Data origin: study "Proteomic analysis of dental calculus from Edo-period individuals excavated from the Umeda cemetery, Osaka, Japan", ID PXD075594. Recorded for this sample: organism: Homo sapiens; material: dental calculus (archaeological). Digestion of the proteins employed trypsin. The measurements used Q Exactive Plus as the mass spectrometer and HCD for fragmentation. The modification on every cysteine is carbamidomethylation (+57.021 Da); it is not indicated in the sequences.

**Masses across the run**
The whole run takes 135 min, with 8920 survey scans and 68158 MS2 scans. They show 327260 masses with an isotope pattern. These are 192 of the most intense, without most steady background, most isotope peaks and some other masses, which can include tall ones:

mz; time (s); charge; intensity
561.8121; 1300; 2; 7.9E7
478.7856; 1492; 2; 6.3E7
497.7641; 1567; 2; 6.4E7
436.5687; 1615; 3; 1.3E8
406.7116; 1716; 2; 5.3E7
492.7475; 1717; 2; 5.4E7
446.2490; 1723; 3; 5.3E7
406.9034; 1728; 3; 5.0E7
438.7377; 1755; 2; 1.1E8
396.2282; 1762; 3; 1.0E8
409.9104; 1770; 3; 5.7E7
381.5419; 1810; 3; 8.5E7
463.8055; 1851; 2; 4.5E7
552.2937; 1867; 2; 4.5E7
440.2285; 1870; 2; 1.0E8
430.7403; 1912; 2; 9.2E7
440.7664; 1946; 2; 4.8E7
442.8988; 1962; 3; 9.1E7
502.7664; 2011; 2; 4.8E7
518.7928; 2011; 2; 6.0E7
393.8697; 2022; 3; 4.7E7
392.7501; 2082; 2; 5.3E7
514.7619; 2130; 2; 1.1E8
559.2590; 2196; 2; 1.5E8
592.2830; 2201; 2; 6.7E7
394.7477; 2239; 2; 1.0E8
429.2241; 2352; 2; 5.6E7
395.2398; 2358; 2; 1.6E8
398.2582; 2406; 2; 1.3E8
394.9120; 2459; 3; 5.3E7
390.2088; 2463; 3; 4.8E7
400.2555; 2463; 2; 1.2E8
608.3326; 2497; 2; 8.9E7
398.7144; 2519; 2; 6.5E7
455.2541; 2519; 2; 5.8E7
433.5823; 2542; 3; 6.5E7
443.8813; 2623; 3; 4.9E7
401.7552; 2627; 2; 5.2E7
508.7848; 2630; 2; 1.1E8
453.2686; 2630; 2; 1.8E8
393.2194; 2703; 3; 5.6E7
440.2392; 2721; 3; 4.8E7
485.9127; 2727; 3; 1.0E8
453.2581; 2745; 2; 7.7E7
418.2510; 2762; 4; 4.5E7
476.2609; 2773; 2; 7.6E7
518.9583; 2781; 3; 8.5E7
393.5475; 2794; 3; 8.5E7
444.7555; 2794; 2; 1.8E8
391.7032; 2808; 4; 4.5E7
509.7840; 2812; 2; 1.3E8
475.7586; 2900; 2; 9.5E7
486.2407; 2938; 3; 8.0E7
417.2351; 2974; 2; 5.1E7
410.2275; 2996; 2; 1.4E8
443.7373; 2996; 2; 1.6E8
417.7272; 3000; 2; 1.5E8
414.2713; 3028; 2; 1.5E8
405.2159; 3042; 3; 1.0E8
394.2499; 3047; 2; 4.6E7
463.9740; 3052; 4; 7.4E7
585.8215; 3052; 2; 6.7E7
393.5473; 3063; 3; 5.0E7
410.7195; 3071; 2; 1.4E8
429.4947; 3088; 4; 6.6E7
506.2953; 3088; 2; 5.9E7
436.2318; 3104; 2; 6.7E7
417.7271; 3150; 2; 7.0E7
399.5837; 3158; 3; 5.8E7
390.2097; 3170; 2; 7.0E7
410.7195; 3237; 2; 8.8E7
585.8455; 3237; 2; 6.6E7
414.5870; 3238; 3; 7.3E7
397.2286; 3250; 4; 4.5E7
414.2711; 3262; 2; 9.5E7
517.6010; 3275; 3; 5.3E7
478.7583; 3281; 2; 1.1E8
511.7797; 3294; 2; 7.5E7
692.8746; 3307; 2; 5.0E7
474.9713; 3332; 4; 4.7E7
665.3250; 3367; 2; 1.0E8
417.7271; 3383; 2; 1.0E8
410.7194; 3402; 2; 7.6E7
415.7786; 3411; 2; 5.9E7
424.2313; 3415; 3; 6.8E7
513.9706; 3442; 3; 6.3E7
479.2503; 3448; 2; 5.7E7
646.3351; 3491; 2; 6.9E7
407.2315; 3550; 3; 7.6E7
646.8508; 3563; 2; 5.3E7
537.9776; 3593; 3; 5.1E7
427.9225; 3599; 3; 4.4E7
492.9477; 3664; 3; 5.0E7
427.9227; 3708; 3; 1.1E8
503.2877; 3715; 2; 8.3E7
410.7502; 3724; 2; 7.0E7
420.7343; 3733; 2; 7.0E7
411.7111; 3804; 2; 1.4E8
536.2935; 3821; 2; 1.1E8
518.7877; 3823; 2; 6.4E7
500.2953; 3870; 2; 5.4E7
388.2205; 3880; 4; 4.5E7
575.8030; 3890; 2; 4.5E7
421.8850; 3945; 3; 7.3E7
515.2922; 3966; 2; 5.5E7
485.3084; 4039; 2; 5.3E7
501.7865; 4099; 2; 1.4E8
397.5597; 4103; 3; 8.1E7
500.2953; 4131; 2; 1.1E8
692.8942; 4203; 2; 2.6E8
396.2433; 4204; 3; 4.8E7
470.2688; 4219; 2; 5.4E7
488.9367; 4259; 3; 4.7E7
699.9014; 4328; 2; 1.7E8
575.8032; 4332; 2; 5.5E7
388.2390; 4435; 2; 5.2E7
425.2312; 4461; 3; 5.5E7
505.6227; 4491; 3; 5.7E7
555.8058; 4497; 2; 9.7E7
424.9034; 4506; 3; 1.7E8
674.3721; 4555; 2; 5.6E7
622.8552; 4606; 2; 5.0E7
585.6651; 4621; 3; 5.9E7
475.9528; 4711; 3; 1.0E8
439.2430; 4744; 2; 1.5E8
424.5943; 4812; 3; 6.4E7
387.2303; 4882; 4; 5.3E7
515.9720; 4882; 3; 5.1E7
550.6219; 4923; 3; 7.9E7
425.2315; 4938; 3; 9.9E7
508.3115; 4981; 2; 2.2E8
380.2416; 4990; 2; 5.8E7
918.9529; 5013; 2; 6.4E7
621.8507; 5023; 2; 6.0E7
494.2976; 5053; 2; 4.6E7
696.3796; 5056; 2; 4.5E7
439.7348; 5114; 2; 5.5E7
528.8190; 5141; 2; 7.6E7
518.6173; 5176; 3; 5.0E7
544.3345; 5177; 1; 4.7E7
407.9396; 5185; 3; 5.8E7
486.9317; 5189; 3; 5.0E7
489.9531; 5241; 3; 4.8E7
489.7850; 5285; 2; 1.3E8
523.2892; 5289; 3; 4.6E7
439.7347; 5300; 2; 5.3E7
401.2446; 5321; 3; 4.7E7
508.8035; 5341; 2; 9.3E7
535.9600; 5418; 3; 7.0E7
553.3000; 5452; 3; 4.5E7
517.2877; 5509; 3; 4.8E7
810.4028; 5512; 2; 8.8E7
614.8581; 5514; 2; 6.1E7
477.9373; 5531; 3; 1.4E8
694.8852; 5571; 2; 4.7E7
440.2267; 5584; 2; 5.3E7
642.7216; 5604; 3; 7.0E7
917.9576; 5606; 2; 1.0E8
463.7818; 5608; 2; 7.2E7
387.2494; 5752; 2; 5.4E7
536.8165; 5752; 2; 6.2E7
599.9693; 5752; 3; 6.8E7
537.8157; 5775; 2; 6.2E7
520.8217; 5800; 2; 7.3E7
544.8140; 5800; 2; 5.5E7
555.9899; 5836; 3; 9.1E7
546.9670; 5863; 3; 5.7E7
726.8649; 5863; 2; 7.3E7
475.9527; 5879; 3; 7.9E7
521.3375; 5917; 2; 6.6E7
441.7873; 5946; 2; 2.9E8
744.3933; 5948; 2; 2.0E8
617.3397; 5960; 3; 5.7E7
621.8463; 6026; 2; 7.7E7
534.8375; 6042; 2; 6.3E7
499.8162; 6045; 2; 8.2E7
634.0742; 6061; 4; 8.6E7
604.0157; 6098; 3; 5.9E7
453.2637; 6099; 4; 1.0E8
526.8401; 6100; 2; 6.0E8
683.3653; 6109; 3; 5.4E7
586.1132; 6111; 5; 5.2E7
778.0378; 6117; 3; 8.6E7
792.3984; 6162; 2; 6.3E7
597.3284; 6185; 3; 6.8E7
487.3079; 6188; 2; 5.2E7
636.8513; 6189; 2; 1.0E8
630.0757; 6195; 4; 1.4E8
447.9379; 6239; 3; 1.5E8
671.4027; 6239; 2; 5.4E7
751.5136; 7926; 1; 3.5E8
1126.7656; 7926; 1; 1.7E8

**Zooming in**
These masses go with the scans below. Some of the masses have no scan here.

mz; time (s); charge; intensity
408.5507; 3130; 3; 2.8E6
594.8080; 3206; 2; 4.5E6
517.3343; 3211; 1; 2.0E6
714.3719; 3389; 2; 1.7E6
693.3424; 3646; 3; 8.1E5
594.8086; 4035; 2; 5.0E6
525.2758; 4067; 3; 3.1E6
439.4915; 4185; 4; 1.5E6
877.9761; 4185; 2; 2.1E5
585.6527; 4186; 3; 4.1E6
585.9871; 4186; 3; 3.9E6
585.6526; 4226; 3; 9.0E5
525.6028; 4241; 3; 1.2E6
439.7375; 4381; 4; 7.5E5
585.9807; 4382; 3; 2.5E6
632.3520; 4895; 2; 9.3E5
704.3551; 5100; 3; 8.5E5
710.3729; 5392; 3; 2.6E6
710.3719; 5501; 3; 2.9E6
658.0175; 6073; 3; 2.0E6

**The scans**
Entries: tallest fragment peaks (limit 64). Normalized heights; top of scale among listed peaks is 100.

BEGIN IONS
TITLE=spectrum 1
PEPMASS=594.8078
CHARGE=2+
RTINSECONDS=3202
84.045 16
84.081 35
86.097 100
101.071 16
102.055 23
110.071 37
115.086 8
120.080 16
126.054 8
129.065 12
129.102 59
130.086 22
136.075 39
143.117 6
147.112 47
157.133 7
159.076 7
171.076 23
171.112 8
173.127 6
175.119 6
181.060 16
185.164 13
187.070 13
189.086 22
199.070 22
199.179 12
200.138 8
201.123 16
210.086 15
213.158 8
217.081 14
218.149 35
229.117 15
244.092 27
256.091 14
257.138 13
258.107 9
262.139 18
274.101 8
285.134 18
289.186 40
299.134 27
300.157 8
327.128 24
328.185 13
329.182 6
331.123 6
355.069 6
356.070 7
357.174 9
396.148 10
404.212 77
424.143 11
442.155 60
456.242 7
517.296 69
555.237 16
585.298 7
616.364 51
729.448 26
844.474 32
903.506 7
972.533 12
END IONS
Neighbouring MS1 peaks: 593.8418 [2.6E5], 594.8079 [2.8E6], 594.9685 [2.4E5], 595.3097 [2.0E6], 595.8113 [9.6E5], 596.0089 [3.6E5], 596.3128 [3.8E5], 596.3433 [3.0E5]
Peak identities:
147.112  y1 +K
218.149  y2 +A
289.186  y3 +A
404.212  y4 +N[Deamidated]
517.296  y5 +I
616.364  y6 +V
729.448  y7 +L
844.474  y8 +D
972.533  y10 +GA
217.081  b2 +ES
274.101  b3 +G
129.102  y1-H2O
130.086  y1-NH3
200.138  y2-H2O
201.123  y2-NH3
199.070  b2-H2O
256.091  b3-H2O
327.128  b4-H2O
442.155  b5-H2O
555.237  b6-H2O
102.055  a1
189.086  a2
101.071  internal GA-CO
129.065  internal GA
159.076  internal AD-CO
185.164  internal LV-CO
187.070  internal AD
213.158  internal LV
229.117  internal DL
244.092  internal GAD
258.107  internal N[Deamidated]AA
328.185  internal DLV
331.123  internal SGAD
357.174  internal GADL
84.045  imm E-H2O
84.081  imm K-NH3
86.097  imm L/I
Call: ESGADLVIN[Deamidated]AAK
Confidence: 0.99

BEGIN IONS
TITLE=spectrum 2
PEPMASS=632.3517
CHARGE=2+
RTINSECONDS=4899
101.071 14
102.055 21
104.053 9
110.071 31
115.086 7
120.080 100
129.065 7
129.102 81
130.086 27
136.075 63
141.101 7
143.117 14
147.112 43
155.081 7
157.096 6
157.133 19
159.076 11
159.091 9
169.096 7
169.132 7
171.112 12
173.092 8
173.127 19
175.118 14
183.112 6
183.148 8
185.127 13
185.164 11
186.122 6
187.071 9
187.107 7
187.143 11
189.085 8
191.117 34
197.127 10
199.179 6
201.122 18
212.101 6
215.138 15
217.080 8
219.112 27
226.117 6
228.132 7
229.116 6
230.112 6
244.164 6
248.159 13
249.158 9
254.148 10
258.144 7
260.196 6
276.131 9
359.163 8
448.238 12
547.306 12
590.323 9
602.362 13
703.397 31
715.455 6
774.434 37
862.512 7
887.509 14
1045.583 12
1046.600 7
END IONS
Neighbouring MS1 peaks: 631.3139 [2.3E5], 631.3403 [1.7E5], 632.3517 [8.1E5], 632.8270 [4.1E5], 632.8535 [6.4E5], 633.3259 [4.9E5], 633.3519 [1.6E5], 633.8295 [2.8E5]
Peak identities:
147.112  y1 +K
248.159  y2 +T
448.238  y4 +AE
547.306  y5 +V
703.397  y7 +GV
774.434  y8 +A
1045.583  y11 +GTL
219.112  b2 +FA
276.131  b3 +G
129.102  y1-H2O
130.086  y1-NH3
191.117  a2
212.101  internal AGT-H2O
228.132  internal AGV
230.112  internal AGT
102.055  imm E
120.080  imm F
Call: FAGTLAGVVAETK
Confidence: 0.99

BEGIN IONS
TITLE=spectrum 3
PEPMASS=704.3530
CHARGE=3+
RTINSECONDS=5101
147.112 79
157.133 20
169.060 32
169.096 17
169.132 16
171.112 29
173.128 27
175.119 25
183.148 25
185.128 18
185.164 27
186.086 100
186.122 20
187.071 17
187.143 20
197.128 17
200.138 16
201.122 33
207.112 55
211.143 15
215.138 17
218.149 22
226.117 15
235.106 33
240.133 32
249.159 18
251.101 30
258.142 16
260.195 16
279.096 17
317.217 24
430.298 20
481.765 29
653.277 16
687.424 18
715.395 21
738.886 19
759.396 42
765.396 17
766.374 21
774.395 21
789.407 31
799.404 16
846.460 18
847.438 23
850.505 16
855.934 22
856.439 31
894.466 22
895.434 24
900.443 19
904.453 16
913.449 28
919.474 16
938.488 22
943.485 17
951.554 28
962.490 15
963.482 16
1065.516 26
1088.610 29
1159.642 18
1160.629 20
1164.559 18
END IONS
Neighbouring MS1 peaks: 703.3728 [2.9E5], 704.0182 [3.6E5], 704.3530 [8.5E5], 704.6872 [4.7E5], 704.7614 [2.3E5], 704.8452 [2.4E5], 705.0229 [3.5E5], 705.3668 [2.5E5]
Peak identities:
147.112  y1 +K
260.195  y2 +L
317.217  y3 +G
430.298  y4 +L
850.505  y8
951.554  y9 +T
1088.610  y10 +H
1159.642  y11 +A
738.886  y14++ +TSE
774.395  y15++ +A
855.934  y16++ +Y
913.449  y17++ +D
186.086  b2 +AN
765.396  y15-H2O++
904.453  y17-H2O++
169.060  b2-NH3
856.439  y16++ isotope
Call: ANVDYATSEAHTTYGVLGLK with an M+1 precursor
Confidence: 0.99

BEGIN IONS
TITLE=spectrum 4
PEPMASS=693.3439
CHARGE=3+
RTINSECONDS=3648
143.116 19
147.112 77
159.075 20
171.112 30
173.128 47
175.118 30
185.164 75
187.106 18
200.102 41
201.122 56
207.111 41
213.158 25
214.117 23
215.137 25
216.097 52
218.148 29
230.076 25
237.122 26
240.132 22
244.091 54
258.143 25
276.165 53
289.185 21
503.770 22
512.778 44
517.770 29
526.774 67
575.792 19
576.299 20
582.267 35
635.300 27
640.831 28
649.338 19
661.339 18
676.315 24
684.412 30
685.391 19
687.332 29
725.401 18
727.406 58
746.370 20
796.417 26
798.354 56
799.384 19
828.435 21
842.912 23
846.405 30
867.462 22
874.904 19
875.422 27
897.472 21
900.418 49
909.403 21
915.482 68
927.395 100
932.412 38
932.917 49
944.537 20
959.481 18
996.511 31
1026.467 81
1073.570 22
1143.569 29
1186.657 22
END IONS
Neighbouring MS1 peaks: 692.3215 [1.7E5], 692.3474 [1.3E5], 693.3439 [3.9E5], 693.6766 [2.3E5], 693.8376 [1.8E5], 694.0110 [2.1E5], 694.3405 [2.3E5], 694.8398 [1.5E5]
Peak identities:
175.118  y1 +R
276.165  y2 +T
635.300  y5 +ETE
798.354  y6 +Y
927.395  y7 +E
1026.467  y8 +V
582.267  y9++ +H
727.406  b7
915.482  b9 +TS
526.774  b10++ +H
640.831  b12++ +VE
897.472  b9-H2O
517.770  b10-H2O++
687.332  precursor-H2O+++
Call: ARGITIN[Deamidated]TSHVEYETETR
Confidence: 0.85

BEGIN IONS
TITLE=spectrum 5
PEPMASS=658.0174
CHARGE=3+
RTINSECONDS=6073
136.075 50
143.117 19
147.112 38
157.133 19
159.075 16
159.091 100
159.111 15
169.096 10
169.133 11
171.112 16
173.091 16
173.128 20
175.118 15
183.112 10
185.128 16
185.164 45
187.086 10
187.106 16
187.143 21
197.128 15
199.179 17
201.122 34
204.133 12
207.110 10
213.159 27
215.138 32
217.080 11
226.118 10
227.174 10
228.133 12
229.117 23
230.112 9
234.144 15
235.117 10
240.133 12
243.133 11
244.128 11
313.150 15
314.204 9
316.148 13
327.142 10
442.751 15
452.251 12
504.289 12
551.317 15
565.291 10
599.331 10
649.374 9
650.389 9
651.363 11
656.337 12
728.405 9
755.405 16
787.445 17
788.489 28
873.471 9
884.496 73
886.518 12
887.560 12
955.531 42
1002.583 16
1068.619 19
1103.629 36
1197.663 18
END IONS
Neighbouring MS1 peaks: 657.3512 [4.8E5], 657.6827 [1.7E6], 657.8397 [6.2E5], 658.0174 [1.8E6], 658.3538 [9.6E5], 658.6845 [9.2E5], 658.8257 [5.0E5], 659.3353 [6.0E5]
Peak identities:
147.112  y1 +K
234.144  y2 +S
452.251  y4 +AF
551.317  y5 +V
650.389  y6 +V
787.445  y7 +H
884.496  y8 +P
442.751  y8++
955.531  y9 +A
1068.619  y10 +L
1197.663  y11 +E
599.331  y11++
159.075  b2 +AS
327.142  b3-H2O
226.118  internal TAA-H2O
230.112  internal AAS
244.128  internal TAA
316.148  internal SVE
504.289  internal PHVVA
651.363  internal PHVVAF
159.091  imm W
Call: ASWTAASVELAPHVVAFSK with an M+1 precursor
Confidence: 0.99

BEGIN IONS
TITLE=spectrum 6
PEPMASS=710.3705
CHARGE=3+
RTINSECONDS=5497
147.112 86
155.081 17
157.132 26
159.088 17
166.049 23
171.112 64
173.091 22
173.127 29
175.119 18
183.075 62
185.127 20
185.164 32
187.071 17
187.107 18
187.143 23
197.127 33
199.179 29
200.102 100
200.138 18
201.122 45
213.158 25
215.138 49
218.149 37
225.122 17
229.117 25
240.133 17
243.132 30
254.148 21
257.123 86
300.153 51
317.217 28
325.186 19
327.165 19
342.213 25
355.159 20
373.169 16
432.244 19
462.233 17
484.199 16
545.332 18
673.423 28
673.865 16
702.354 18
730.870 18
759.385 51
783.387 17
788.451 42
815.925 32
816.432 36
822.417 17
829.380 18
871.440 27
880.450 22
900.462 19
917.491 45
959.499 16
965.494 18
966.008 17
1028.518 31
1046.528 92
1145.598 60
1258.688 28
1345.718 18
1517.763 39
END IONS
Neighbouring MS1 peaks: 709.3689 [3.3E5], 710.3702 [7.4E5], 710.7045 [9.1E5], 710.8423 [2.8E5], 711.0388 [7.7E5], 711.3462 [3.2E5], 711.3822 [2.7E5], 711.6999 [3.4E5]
Peak identities:
147.112  y1 +K
218.149  y2 +A
317.217  y3 +V
432.244  y4 +D
545.332  y5 +L
673.423  y6 +K
788.451  y7 +D
917.491  y8 +E
1046.528  y9 +E
1145.598  y10 +V
1258.688  y11 +L
1345.718  y12 +S
730.870  y13++ +N[Deamidated]
1517.763  y14 +G
759.385  y14++
815.925  y15++ +I
880.450  y16++ +E
965.494  y18++ +GI
200.102  b2 +AQ
257.123  b3 +G
200.138  y2-H2O
201.122  y2-NH3
900.462  y8-NH3
1028.518  y9-H2O
871.440  y16-H2O++
183.075  b2-NH3
171.112  internal GI
185.164  internal LV-CO
213.158  internal LV
215.138  internal IE-CO
225.122  internal IE-H2O
229.117  internal VE
243.132  internal IE
300.153  internal GIE
355.159  internal EDK-H2O
373.169  internal EDK
816.432  y15++ isotope
Call: AQGIEIGN[Deamidated]SLVEEDKLDVAK
Confidence: 0.98

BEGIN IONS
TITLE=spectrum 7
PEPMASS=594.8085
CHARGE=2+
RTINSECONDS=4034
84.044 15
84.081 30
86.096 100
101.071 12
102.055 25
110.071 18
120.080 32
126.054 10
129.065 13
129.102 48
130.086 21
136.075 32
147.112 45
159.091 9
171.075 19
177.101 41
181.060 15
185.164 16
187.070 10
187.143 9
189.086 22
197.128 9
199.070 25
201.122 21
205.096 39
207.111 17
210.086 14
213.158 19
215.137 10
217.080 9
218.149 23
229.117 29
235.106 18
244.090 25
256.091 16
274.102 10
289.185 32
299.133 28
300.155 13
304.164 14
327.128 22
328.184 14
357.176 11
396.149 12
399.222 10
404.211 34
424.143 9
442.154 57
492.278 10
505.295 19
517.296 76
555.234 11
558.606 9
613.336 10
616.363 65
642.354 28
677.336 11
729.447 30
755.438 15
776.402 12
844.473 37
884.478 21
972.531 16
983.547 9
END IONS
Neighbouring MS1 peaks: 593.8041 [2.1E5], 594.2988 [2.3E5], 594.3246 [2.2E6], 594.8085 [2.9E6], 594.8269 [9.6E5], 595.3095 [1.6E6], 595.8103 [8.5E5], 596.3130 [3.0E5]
Same precursor as scan 1, but 14 min later. Shared peaks include scan 1's y2, y3, y4, y5, y6, y7, y8 and y10.
Peak identities:
147.112  y1 +K
218.149  y2 +A
289.185  y3 +A
404.211  y4 +N[Deamidated]
517.296  y5 +I
616.363  y6 +V
729.447  y7 +L
844.473  y8 +D
972.531  y10 +GA
217.080  b2 +ES
274.102  b3 +G
129.102  y1-H2O
130.086  y1-NH3
201.122  y2-NH3
199.070  b2-H2O
256.091  b3-H2O
327.128  b4-H2O
442.154  b5-H2O
555.234  b6-H2O
102.055  a1
189.086  a2
101.071  internal GA-CO
129.065  internal GA
185.164  internal LV-CO
187.070  internal AD
213.158  internal LV
229.117  internal DL
244.090  internal GAD
300.155  internal ADL
328.184  internal DLV
357.176  internal GADL
399.222  internal ADLV
84.044  imm E-H2O
84.081  imm K-NH3
86.096  imm L/I
Call: ESGADLVIN[Deamidated]AAK
Confidence: 0.99

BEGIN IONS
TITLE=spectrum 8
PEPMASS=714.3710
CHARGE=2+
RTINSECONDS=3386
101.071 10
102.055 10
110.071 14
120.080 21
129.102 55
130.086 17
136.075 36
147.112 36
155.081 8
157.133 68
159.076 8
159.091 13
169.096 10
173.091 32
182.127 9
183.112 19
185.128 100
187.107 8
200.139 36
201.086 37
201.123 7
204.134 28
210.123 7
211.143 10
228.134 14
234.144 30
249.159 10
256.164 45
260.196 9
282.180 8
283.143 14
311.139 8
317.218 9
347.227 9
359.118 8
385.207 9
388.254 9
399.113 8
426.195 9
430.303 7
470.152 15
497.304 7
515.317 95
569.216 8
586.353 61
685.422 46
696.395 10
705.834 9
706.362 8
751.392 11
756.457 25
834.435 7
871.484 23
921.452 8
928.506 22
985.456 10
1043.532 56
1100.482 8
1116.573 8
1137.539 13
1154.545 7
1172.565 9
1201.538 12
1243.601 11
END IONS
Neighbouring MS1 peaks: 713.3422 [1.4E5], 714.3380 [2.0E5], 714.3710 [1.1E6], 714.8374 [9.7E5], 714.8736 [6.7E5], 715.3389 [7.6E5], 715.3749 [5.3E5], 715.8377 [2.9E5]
Peak identities:
147.112  y1 +K
234.144  y2 +S
347.227  y3 +I
515.317  y5 +PA
586.353  y6 +A
685.422  y7 +V
756.457  y8 +A
871.484  y9 +D
928.506  y10 +G
1043.532  y11 +D
1172.565  y12 +E
1243.601  y13 +A
185.128  b2 +AL
256.164  b3 +A
385.207  b4 +E
129.102  y1-H2O
130.086  y1-NH3
497.304  y5-H2O
157.133  a2
169.096  internal AP
173.091  internal AE-CO
183.112  internal IS-H2O
201.086  internal AE
201.123  internal IS
282.180  internal PAI
359.118  internal DGDA
102.055  imm E
Call: ALAEDGDAVAPAISK
Confidence: 0.99

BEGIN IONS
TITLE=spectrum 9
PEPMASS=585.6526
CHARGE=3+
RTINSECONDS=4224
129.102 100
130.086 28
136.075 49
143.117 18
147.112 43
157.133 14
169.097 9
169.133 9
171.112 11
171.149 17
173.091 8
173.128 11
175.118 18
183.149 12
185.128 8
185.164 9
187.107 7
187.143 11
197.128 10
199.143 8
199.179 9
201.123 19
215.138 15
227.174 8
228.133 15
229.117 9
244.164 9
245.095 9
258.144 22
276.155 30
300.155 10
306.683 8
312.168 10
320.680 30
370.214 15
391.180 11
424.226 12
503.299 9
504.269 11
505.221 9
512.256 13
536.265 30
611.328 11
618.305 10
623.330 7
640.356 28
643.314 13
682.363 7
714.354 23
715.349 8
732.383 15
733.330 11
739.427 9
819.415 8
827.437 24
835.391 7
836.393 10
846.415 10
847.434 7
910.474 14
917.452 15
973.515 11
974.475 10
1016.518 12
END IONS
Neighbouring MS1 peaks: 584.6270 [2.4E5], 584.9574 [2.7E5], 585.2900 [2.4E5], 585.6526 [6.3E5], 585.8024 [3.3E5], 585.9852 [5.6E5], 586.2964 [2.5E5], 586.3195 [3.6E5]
Peak identities:
147.112  y1 +K
276.155  y2 +E
391.180  y3 +D
505.221  y4 +N
618.305  y5 +I
733.330  y6 +D
846.415  y7 +I
917.452  y8 +A
1016.518  y9 +V
503.299  b5
640.356  b6 +H
320.680  b6++
739.427  b7 +V
370.214  b7++
129.102  y1-H2O
130.086  y1-NH3
258.144  y2-H2O
623.330  b6-NH3
312.168  b6-NH3++
300.155  internal AID
Call: KVFGAHVVAIDINDEK
Confidence: 0.99
Probably mixed in: VPM[Oxidation]LAAYAYR, charge 2, m/z 585.80; its peaks: y1 175.118, b2 197.128, y5 643.314, y6 714.354, y7 827.437, y8 974.475

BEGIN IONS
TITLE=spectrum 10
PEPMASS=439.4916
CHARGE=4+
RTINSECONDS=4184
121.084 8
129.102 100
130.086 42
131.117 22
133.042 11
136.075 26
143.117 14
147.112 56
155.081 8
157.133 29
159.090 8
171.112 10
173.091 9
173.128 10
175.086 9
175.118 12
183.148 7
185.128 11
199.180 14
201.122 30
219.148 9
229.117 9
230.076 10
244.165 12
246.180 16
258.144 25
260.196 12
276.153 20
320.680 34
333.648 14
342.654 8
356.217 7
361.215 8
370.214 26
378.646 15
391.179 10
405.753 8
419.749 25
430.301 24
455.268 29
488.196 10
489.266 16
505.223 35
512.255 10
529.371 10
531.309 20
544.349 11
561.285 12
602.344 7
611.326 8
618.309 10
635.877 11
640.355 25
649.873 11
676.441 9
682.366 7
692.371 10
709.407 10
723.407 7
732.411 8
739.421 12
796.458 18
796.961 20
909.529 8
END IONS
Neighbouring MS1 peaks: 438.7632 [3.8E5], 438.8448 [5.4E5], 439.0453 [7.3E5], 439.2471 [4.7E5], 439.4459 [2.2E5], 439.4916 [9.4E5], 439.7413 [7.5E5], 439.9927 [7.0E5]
Same neutral mass as scan 9, at another charge. The peaks in common include that scan's b6++, b7, b7++, y1, y2, y3, y4 and y5.
Peak identities:
147.112  y1 +K
276.153  y2 +E
391.179  y3 +D
505.223  y4 +N
618.309  y5 +I
640.355  b6
320.680  b6++
739.421  b7 +V
370.214  b7++
419.749  b8++ +V
909.529  b9 +A
455.268  b9++
129.102  y1-H2O
130.086  y1-NH3
258.144  y2-H2O
488.196  y4-NH3
Call: KVFGAHVVAIDINDEK
Confidence: 0.99

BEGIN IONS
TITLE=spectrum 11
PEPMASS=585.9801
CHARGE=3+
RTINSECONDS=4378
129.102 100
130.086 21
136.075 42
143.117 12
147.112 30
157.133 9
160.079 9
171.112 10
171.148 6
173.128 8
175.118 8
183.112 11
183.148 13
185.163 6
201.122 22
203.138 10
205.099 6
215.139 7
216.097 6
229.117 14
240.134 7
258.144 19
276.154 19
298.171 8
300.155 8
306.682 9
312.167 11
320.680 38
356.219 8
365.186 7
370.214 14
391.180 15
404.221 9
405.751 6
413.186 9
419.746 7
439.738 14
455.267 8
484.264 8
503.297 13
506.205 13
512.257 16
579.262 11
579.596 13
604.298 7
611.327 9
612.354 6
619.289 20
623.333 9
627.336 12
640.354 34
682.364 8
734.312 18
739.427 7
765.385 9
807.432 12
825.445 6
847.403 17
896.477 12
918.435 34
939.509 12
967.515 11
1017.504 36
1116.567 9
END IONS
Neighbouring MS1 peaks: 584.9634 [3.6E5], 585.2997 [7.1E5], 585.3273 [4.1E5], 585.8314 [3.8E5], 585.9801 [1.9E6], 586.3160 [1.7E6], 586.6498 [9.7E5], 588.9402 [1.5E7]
Relative to scan 10, the neutral mass is about 0.98 Da heavier. Shared peaks include scan 10's b6++, b7, b7++, b8++, b9++, y1, y2 and y3. Shifted by that mass: that scan's y4 to 506.205, y5 to 619.289.
Peak identities:
147.112  y1 +K
276.154  y2 +E
391.180  y3 +D
506.205  y4 +N[Deamidated]
619.289  y5 +I
734.312  y6 +D
847.403  y7 +I
918.435  y8 +A
1017.504  y9 +V
1116.567  y10 +V
503.297  b5
640.354  b6 +H
320.680  b6++
739.427  b7 +V
370.214  b7++
419.746  b8++ +V
455.267  b9++ +A
129.102  y1-H2O
130.086  y1-NH3
258.144  y2-H2O
623.333  b6-NH3
312.167  b6-NH3++
612.354  a6
143.117  internal VA-CO
171.112  internal VA
201.122  internal ID-CO
229.117  internal ID
300.155  internal AID
Call: KVFGAHVVAIDIN[Deamidated]DEK
Confidence: 0.99

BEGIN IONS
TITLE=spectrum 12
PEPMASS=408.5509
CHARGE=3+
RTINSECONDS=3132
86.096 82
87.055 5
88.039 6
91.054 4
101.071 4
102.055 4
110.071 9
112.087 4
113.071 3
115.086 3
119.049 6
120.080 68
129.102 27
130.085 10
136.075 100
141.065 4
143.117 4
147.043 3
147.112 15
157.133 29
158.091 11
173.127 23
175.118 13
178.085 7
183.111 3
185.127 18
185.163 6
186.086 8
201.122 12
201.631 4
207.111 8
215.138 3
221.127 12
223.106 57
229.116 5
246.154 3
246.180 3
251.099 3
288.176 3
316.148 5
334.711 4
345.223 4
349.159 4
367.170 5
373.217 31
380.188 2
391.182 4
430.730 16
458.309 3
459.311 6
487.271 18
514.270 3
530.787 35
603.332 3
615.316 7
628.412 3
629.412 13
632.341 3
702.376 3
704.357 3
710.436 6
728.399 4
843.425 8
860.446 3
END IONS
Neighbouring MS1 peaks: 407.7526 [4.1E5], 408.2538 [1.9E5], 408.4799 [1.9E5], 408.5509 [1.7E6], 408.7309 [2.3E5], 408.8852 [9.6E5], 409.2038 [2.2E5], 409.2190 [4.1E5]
Peak identities:
175.118  y1 +R
246.154  y2 +A
201.631  y3++ +R
632.341  y5 +TE
373.217  y6++ +L
860.446  y7 +D
430.730  y7++
487.271  y8++ +I
530.787  y9++ +S
251.099  b2 +YS
158.091  y1-NH3
514.270  y4-NH3
615.316  y5-NH3
728.399  y6-NH3
843.425  y7-NH3
223.106  a2
173.127  internal SI-CO
183.111  internal SI-H2O
201.122  internal SI
215.138  internal LT
229.116  internal ID
316.148  internal SID
86.096  imm L/I
88.039  imm D
102.055  imm E
112.087  imm R-NH3
136.075  imm Y
Call: YSIDLTERAR
Confidence: 0.99

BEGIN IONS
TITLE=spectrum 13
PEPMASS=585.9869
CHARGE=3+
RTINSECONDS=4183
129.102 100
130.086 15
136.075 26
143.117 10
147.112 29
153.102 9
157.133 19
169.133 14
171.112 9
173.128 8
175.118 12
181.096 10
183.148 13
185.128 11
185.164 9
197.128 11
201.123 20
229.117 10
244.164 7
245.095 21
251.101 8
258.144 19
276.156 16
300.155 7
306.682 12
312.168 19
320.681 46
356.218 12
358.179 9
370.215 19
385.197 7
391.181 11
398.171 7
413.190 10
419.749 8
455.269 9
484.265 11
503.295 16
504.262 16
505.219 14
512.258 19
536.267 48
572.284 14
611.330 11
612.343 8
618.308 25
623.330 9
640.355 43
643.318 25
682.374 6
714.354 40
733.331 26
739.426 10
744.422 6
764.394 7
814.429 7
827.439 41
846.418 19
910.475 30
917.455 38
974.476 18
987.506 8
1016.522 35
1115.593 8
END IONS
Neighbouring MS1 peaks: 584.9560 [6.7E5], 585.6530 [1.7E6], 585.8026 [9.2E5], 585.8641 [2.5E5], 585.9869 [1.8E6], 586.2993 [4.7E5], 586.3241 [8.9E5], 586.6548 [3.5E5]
Peak identities:
147.112  y1 +K
276.156  y2 +E
391.181  y3 +D
505.219  y4 +N
618.308  y5 +I
733.331  y6 +D
846.418  y7 +I
917.455  y8 +A
1016.522  y9 +V
1115.593  y10 +V
764.394  y14++
503.295  b5
640.355  b6 +H
320.681  b6++
739.426  b7 +V
370.215  b7++
419.749  b8++ +V
455.269  b9++ +A
129.102  y1-H2O
130.086  y1-NH3
258.144  y2-H2O
623.330  b6-NH3
312.168  b6-NH3++
300.155  internal AID
413.190  internal FGAH
Call: KVFGAHVVAIDINDEK with an M+1 precursor
Confidence: 0.99

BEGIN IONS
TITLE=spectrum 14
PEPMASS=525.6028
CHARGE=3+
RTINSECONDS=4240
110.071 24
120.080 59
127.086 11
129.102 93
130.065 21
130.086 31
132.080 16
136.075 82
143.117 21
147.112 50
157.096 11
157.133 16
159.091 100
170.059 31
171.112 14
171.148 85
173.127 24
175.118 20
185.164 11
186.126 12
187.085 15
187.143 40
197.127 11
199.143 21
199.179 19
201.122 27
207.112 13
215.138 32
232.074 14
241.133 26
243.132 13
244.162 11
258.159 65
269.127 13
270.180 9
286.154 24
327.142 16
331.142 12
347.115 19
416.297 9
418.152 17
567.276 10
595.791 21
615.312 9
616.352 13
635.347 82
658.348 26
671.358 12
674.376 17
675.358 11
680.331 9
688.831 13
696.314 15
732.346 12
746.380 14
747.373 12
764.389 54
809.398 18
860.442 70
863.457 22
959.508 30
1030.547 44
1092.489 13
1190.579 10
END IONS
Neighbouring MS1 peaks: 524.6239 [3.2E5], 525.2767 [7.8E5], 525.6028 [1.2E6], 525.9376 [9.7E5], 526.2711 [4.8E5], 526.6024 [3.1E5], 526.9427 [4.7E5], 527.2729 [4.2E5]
Peak identities:
147.112  y1 +K
416.297  y3 +LR
674.376  y5 +Q[Deamidated]E
860.442  y7 +GE
959.508  y8 +V
1030.547  y9 +A
1190.579  y10 +C
595.791  y10++
688.831  y11++ +W
199.143  b2 +VV
129.102  y1-H2O
130.086  y1-NH3
171.148  a2
331.142  internal CAV
418.152  internal WCA
159.091  imm W
Call: VVWCAVGEQ[Deamidated]ELRK
Confidence: 0.95

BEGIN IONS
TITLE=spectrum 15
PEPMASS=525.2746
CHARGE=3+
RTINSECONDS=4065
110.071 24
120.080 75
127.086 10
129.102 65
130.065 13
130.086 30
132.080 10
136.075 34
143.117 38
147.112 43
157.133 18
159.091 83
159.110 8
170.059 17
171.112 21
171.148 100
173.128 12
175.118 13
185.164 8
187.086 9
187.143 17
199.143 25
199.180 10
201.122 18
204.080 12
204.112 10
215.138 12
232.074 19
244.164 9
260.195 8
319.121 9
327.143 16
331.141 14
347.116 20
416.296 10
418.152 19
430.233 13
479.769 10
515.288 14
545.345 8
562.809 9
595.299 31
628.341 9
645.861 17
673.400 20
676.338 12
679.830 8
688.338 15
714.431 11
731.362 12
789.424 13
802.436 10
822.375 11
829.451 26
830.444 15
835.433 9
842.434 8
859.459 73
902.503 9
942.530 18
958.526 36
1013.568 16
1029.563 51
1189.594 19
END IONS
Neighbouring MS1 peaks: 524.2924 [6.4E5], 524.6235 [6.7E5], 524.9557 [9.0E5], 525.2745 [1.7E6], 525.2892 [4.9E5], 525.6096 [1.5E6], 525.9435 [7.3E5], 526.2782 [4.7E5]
Compared with scan 14, the neutral mass is about 0.98 Da lighter. Recurring here: that scan's b2, y1 and y3. Shifted by that mass: scan 14's y5 to 673.400, y7 to 859.459, y8 to 958.526, y9 to 1029.563, y10 to 1189.594.
Peak identities:
147.112  y1 +K
416.296  y3 +LR
673.400  y5 +QE
802.436  y6 +E
859.459  y7 +G
430.233  y7++
958.526  y8 +V
479.769  y8++
1029.563  y9 +A
515.288  y9++
1189.594  y10 +C
595.299  y10++
688.338  y11++ +W
199.143  b2 +VV
129.102  y1-H2O
130.086  y1-NH3
842.434  y7-NH3
679.830  y11-NH3++
171.148  a2
143.117  internal AV-CO
171.112  internal AV
204.080  internal CA-CO
232.074  internal CA
319.121  internal WC-CO
331.141  internal CAV
347.116  internal WC
418.152  internal WCA
159.091  imm W
Call: VVWCAVGEQELRK
Confidence: 0.98

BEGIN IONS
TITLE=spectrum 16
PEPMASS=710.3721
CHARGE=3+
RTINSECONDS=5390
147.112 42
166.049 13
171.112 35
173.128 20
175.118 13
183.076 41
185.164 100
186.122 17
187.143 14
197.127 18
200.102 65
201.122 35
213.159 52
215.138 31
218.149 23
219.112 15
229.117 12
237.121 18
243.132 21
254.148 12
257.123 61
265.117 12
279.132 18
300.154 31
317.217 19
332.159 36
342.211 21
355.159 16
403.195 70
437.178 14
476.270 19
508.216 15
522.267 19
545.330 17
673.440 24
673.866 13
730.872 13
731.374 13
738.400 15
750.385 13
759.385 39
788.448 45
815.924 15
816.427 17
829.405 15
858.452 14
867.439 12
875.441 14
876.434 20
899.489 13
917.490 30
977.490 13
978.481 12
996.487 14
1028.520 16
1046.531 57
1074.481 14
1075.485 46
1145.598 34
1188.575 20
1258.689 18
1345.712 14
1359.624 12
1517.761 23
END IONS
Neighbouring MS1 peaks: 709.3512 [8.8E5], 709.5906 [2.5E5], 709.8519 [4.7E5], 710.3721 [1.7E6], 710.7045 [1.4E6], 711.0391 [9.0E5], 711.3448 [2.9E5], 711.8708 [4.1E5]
The same precursor as scan 6, but 2 min earlier. Recurring here: scan 6's y9, y10, y11, y12, y13++, y14, y14++ and y15++.
Peak identities:
147.112  y1 +K
218.149  y2 +A
317.217  y3 +V
545.330  y5 +LD
788.448  y7 +DK
917.490  y8 +E
1046.531  y9 +E
1145.598  y10 +V
1258.689  y11 +L
1345.712  y12 +S
730.872  y13++ +N[Deamidated]
1517.761  y14 +G
759.385  y14++
815.924  y15++ +I
200.102  b2 +AQ
257.123  b3 +G
201.122  y2-NH3
1028.520  y9-H2O
750.385  y14-H2O++
183.076  b2-NH3
171.112  internal GI
185.164  internal LV-CO
213.159  internal LV
215.138  internal IE-CO
229.117  internal VE
243.132  internal IE
300.154  internal GIE
731.374  y13++ isotope
816.427  y15++ isotope
Call: AQGIEIGN[Deamidated]SLVEEDKLDVAK
Confidence: 0.98

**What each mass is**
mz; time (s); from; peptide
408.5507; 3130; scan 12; YSIDLTERAR
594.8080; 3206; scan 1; ESGADLVIN[Deamidated]AAK
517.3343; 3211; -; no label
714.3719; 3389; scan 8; ALAEDGDAVAPAISK
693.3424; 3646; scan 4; ARGITIN[Deamidated]TSHVEYETETR
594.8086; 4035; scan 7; ESGADLVIN[Deamidated]AAK
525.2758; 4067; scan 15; VVWCAVGEQELRK
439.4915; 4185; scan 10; KVFGAHVVAIDINDEK
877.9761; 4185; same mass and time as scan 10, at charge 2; KVFGAHVVAIDINDEK
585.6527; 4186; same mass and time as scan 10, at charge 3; KVFGAHVVAIDINDEK
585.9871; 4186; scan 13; KVFGAHVVAIDINDEK with an M+1 precursor
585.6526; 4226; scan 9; KVFGAHVVAIDINDEK
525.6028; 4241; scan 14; VVWCAVGEQ[Deamidated]ELRK
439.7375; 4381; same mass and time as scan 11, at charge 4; KVFGAHVVAIDIN[Deamidated]DEK
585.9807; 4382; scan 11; KVFGAHVVAIDIN[Deamidated]DEK
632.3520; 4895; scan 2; FAGTLAGVVAETK
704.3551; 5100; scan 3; ANVDYATSEAHTTYGVLGLK with an M+1 precursor
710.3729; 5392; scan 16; AQGIEIGN[Deamidated]SLVEEDKLDVAK
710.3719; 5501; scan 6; AQGIEIGN[Deamidated]SLVEEDKLDVAK
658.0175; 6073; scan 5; ASWTAASVELAPHVVAFSK with an M+1 precursor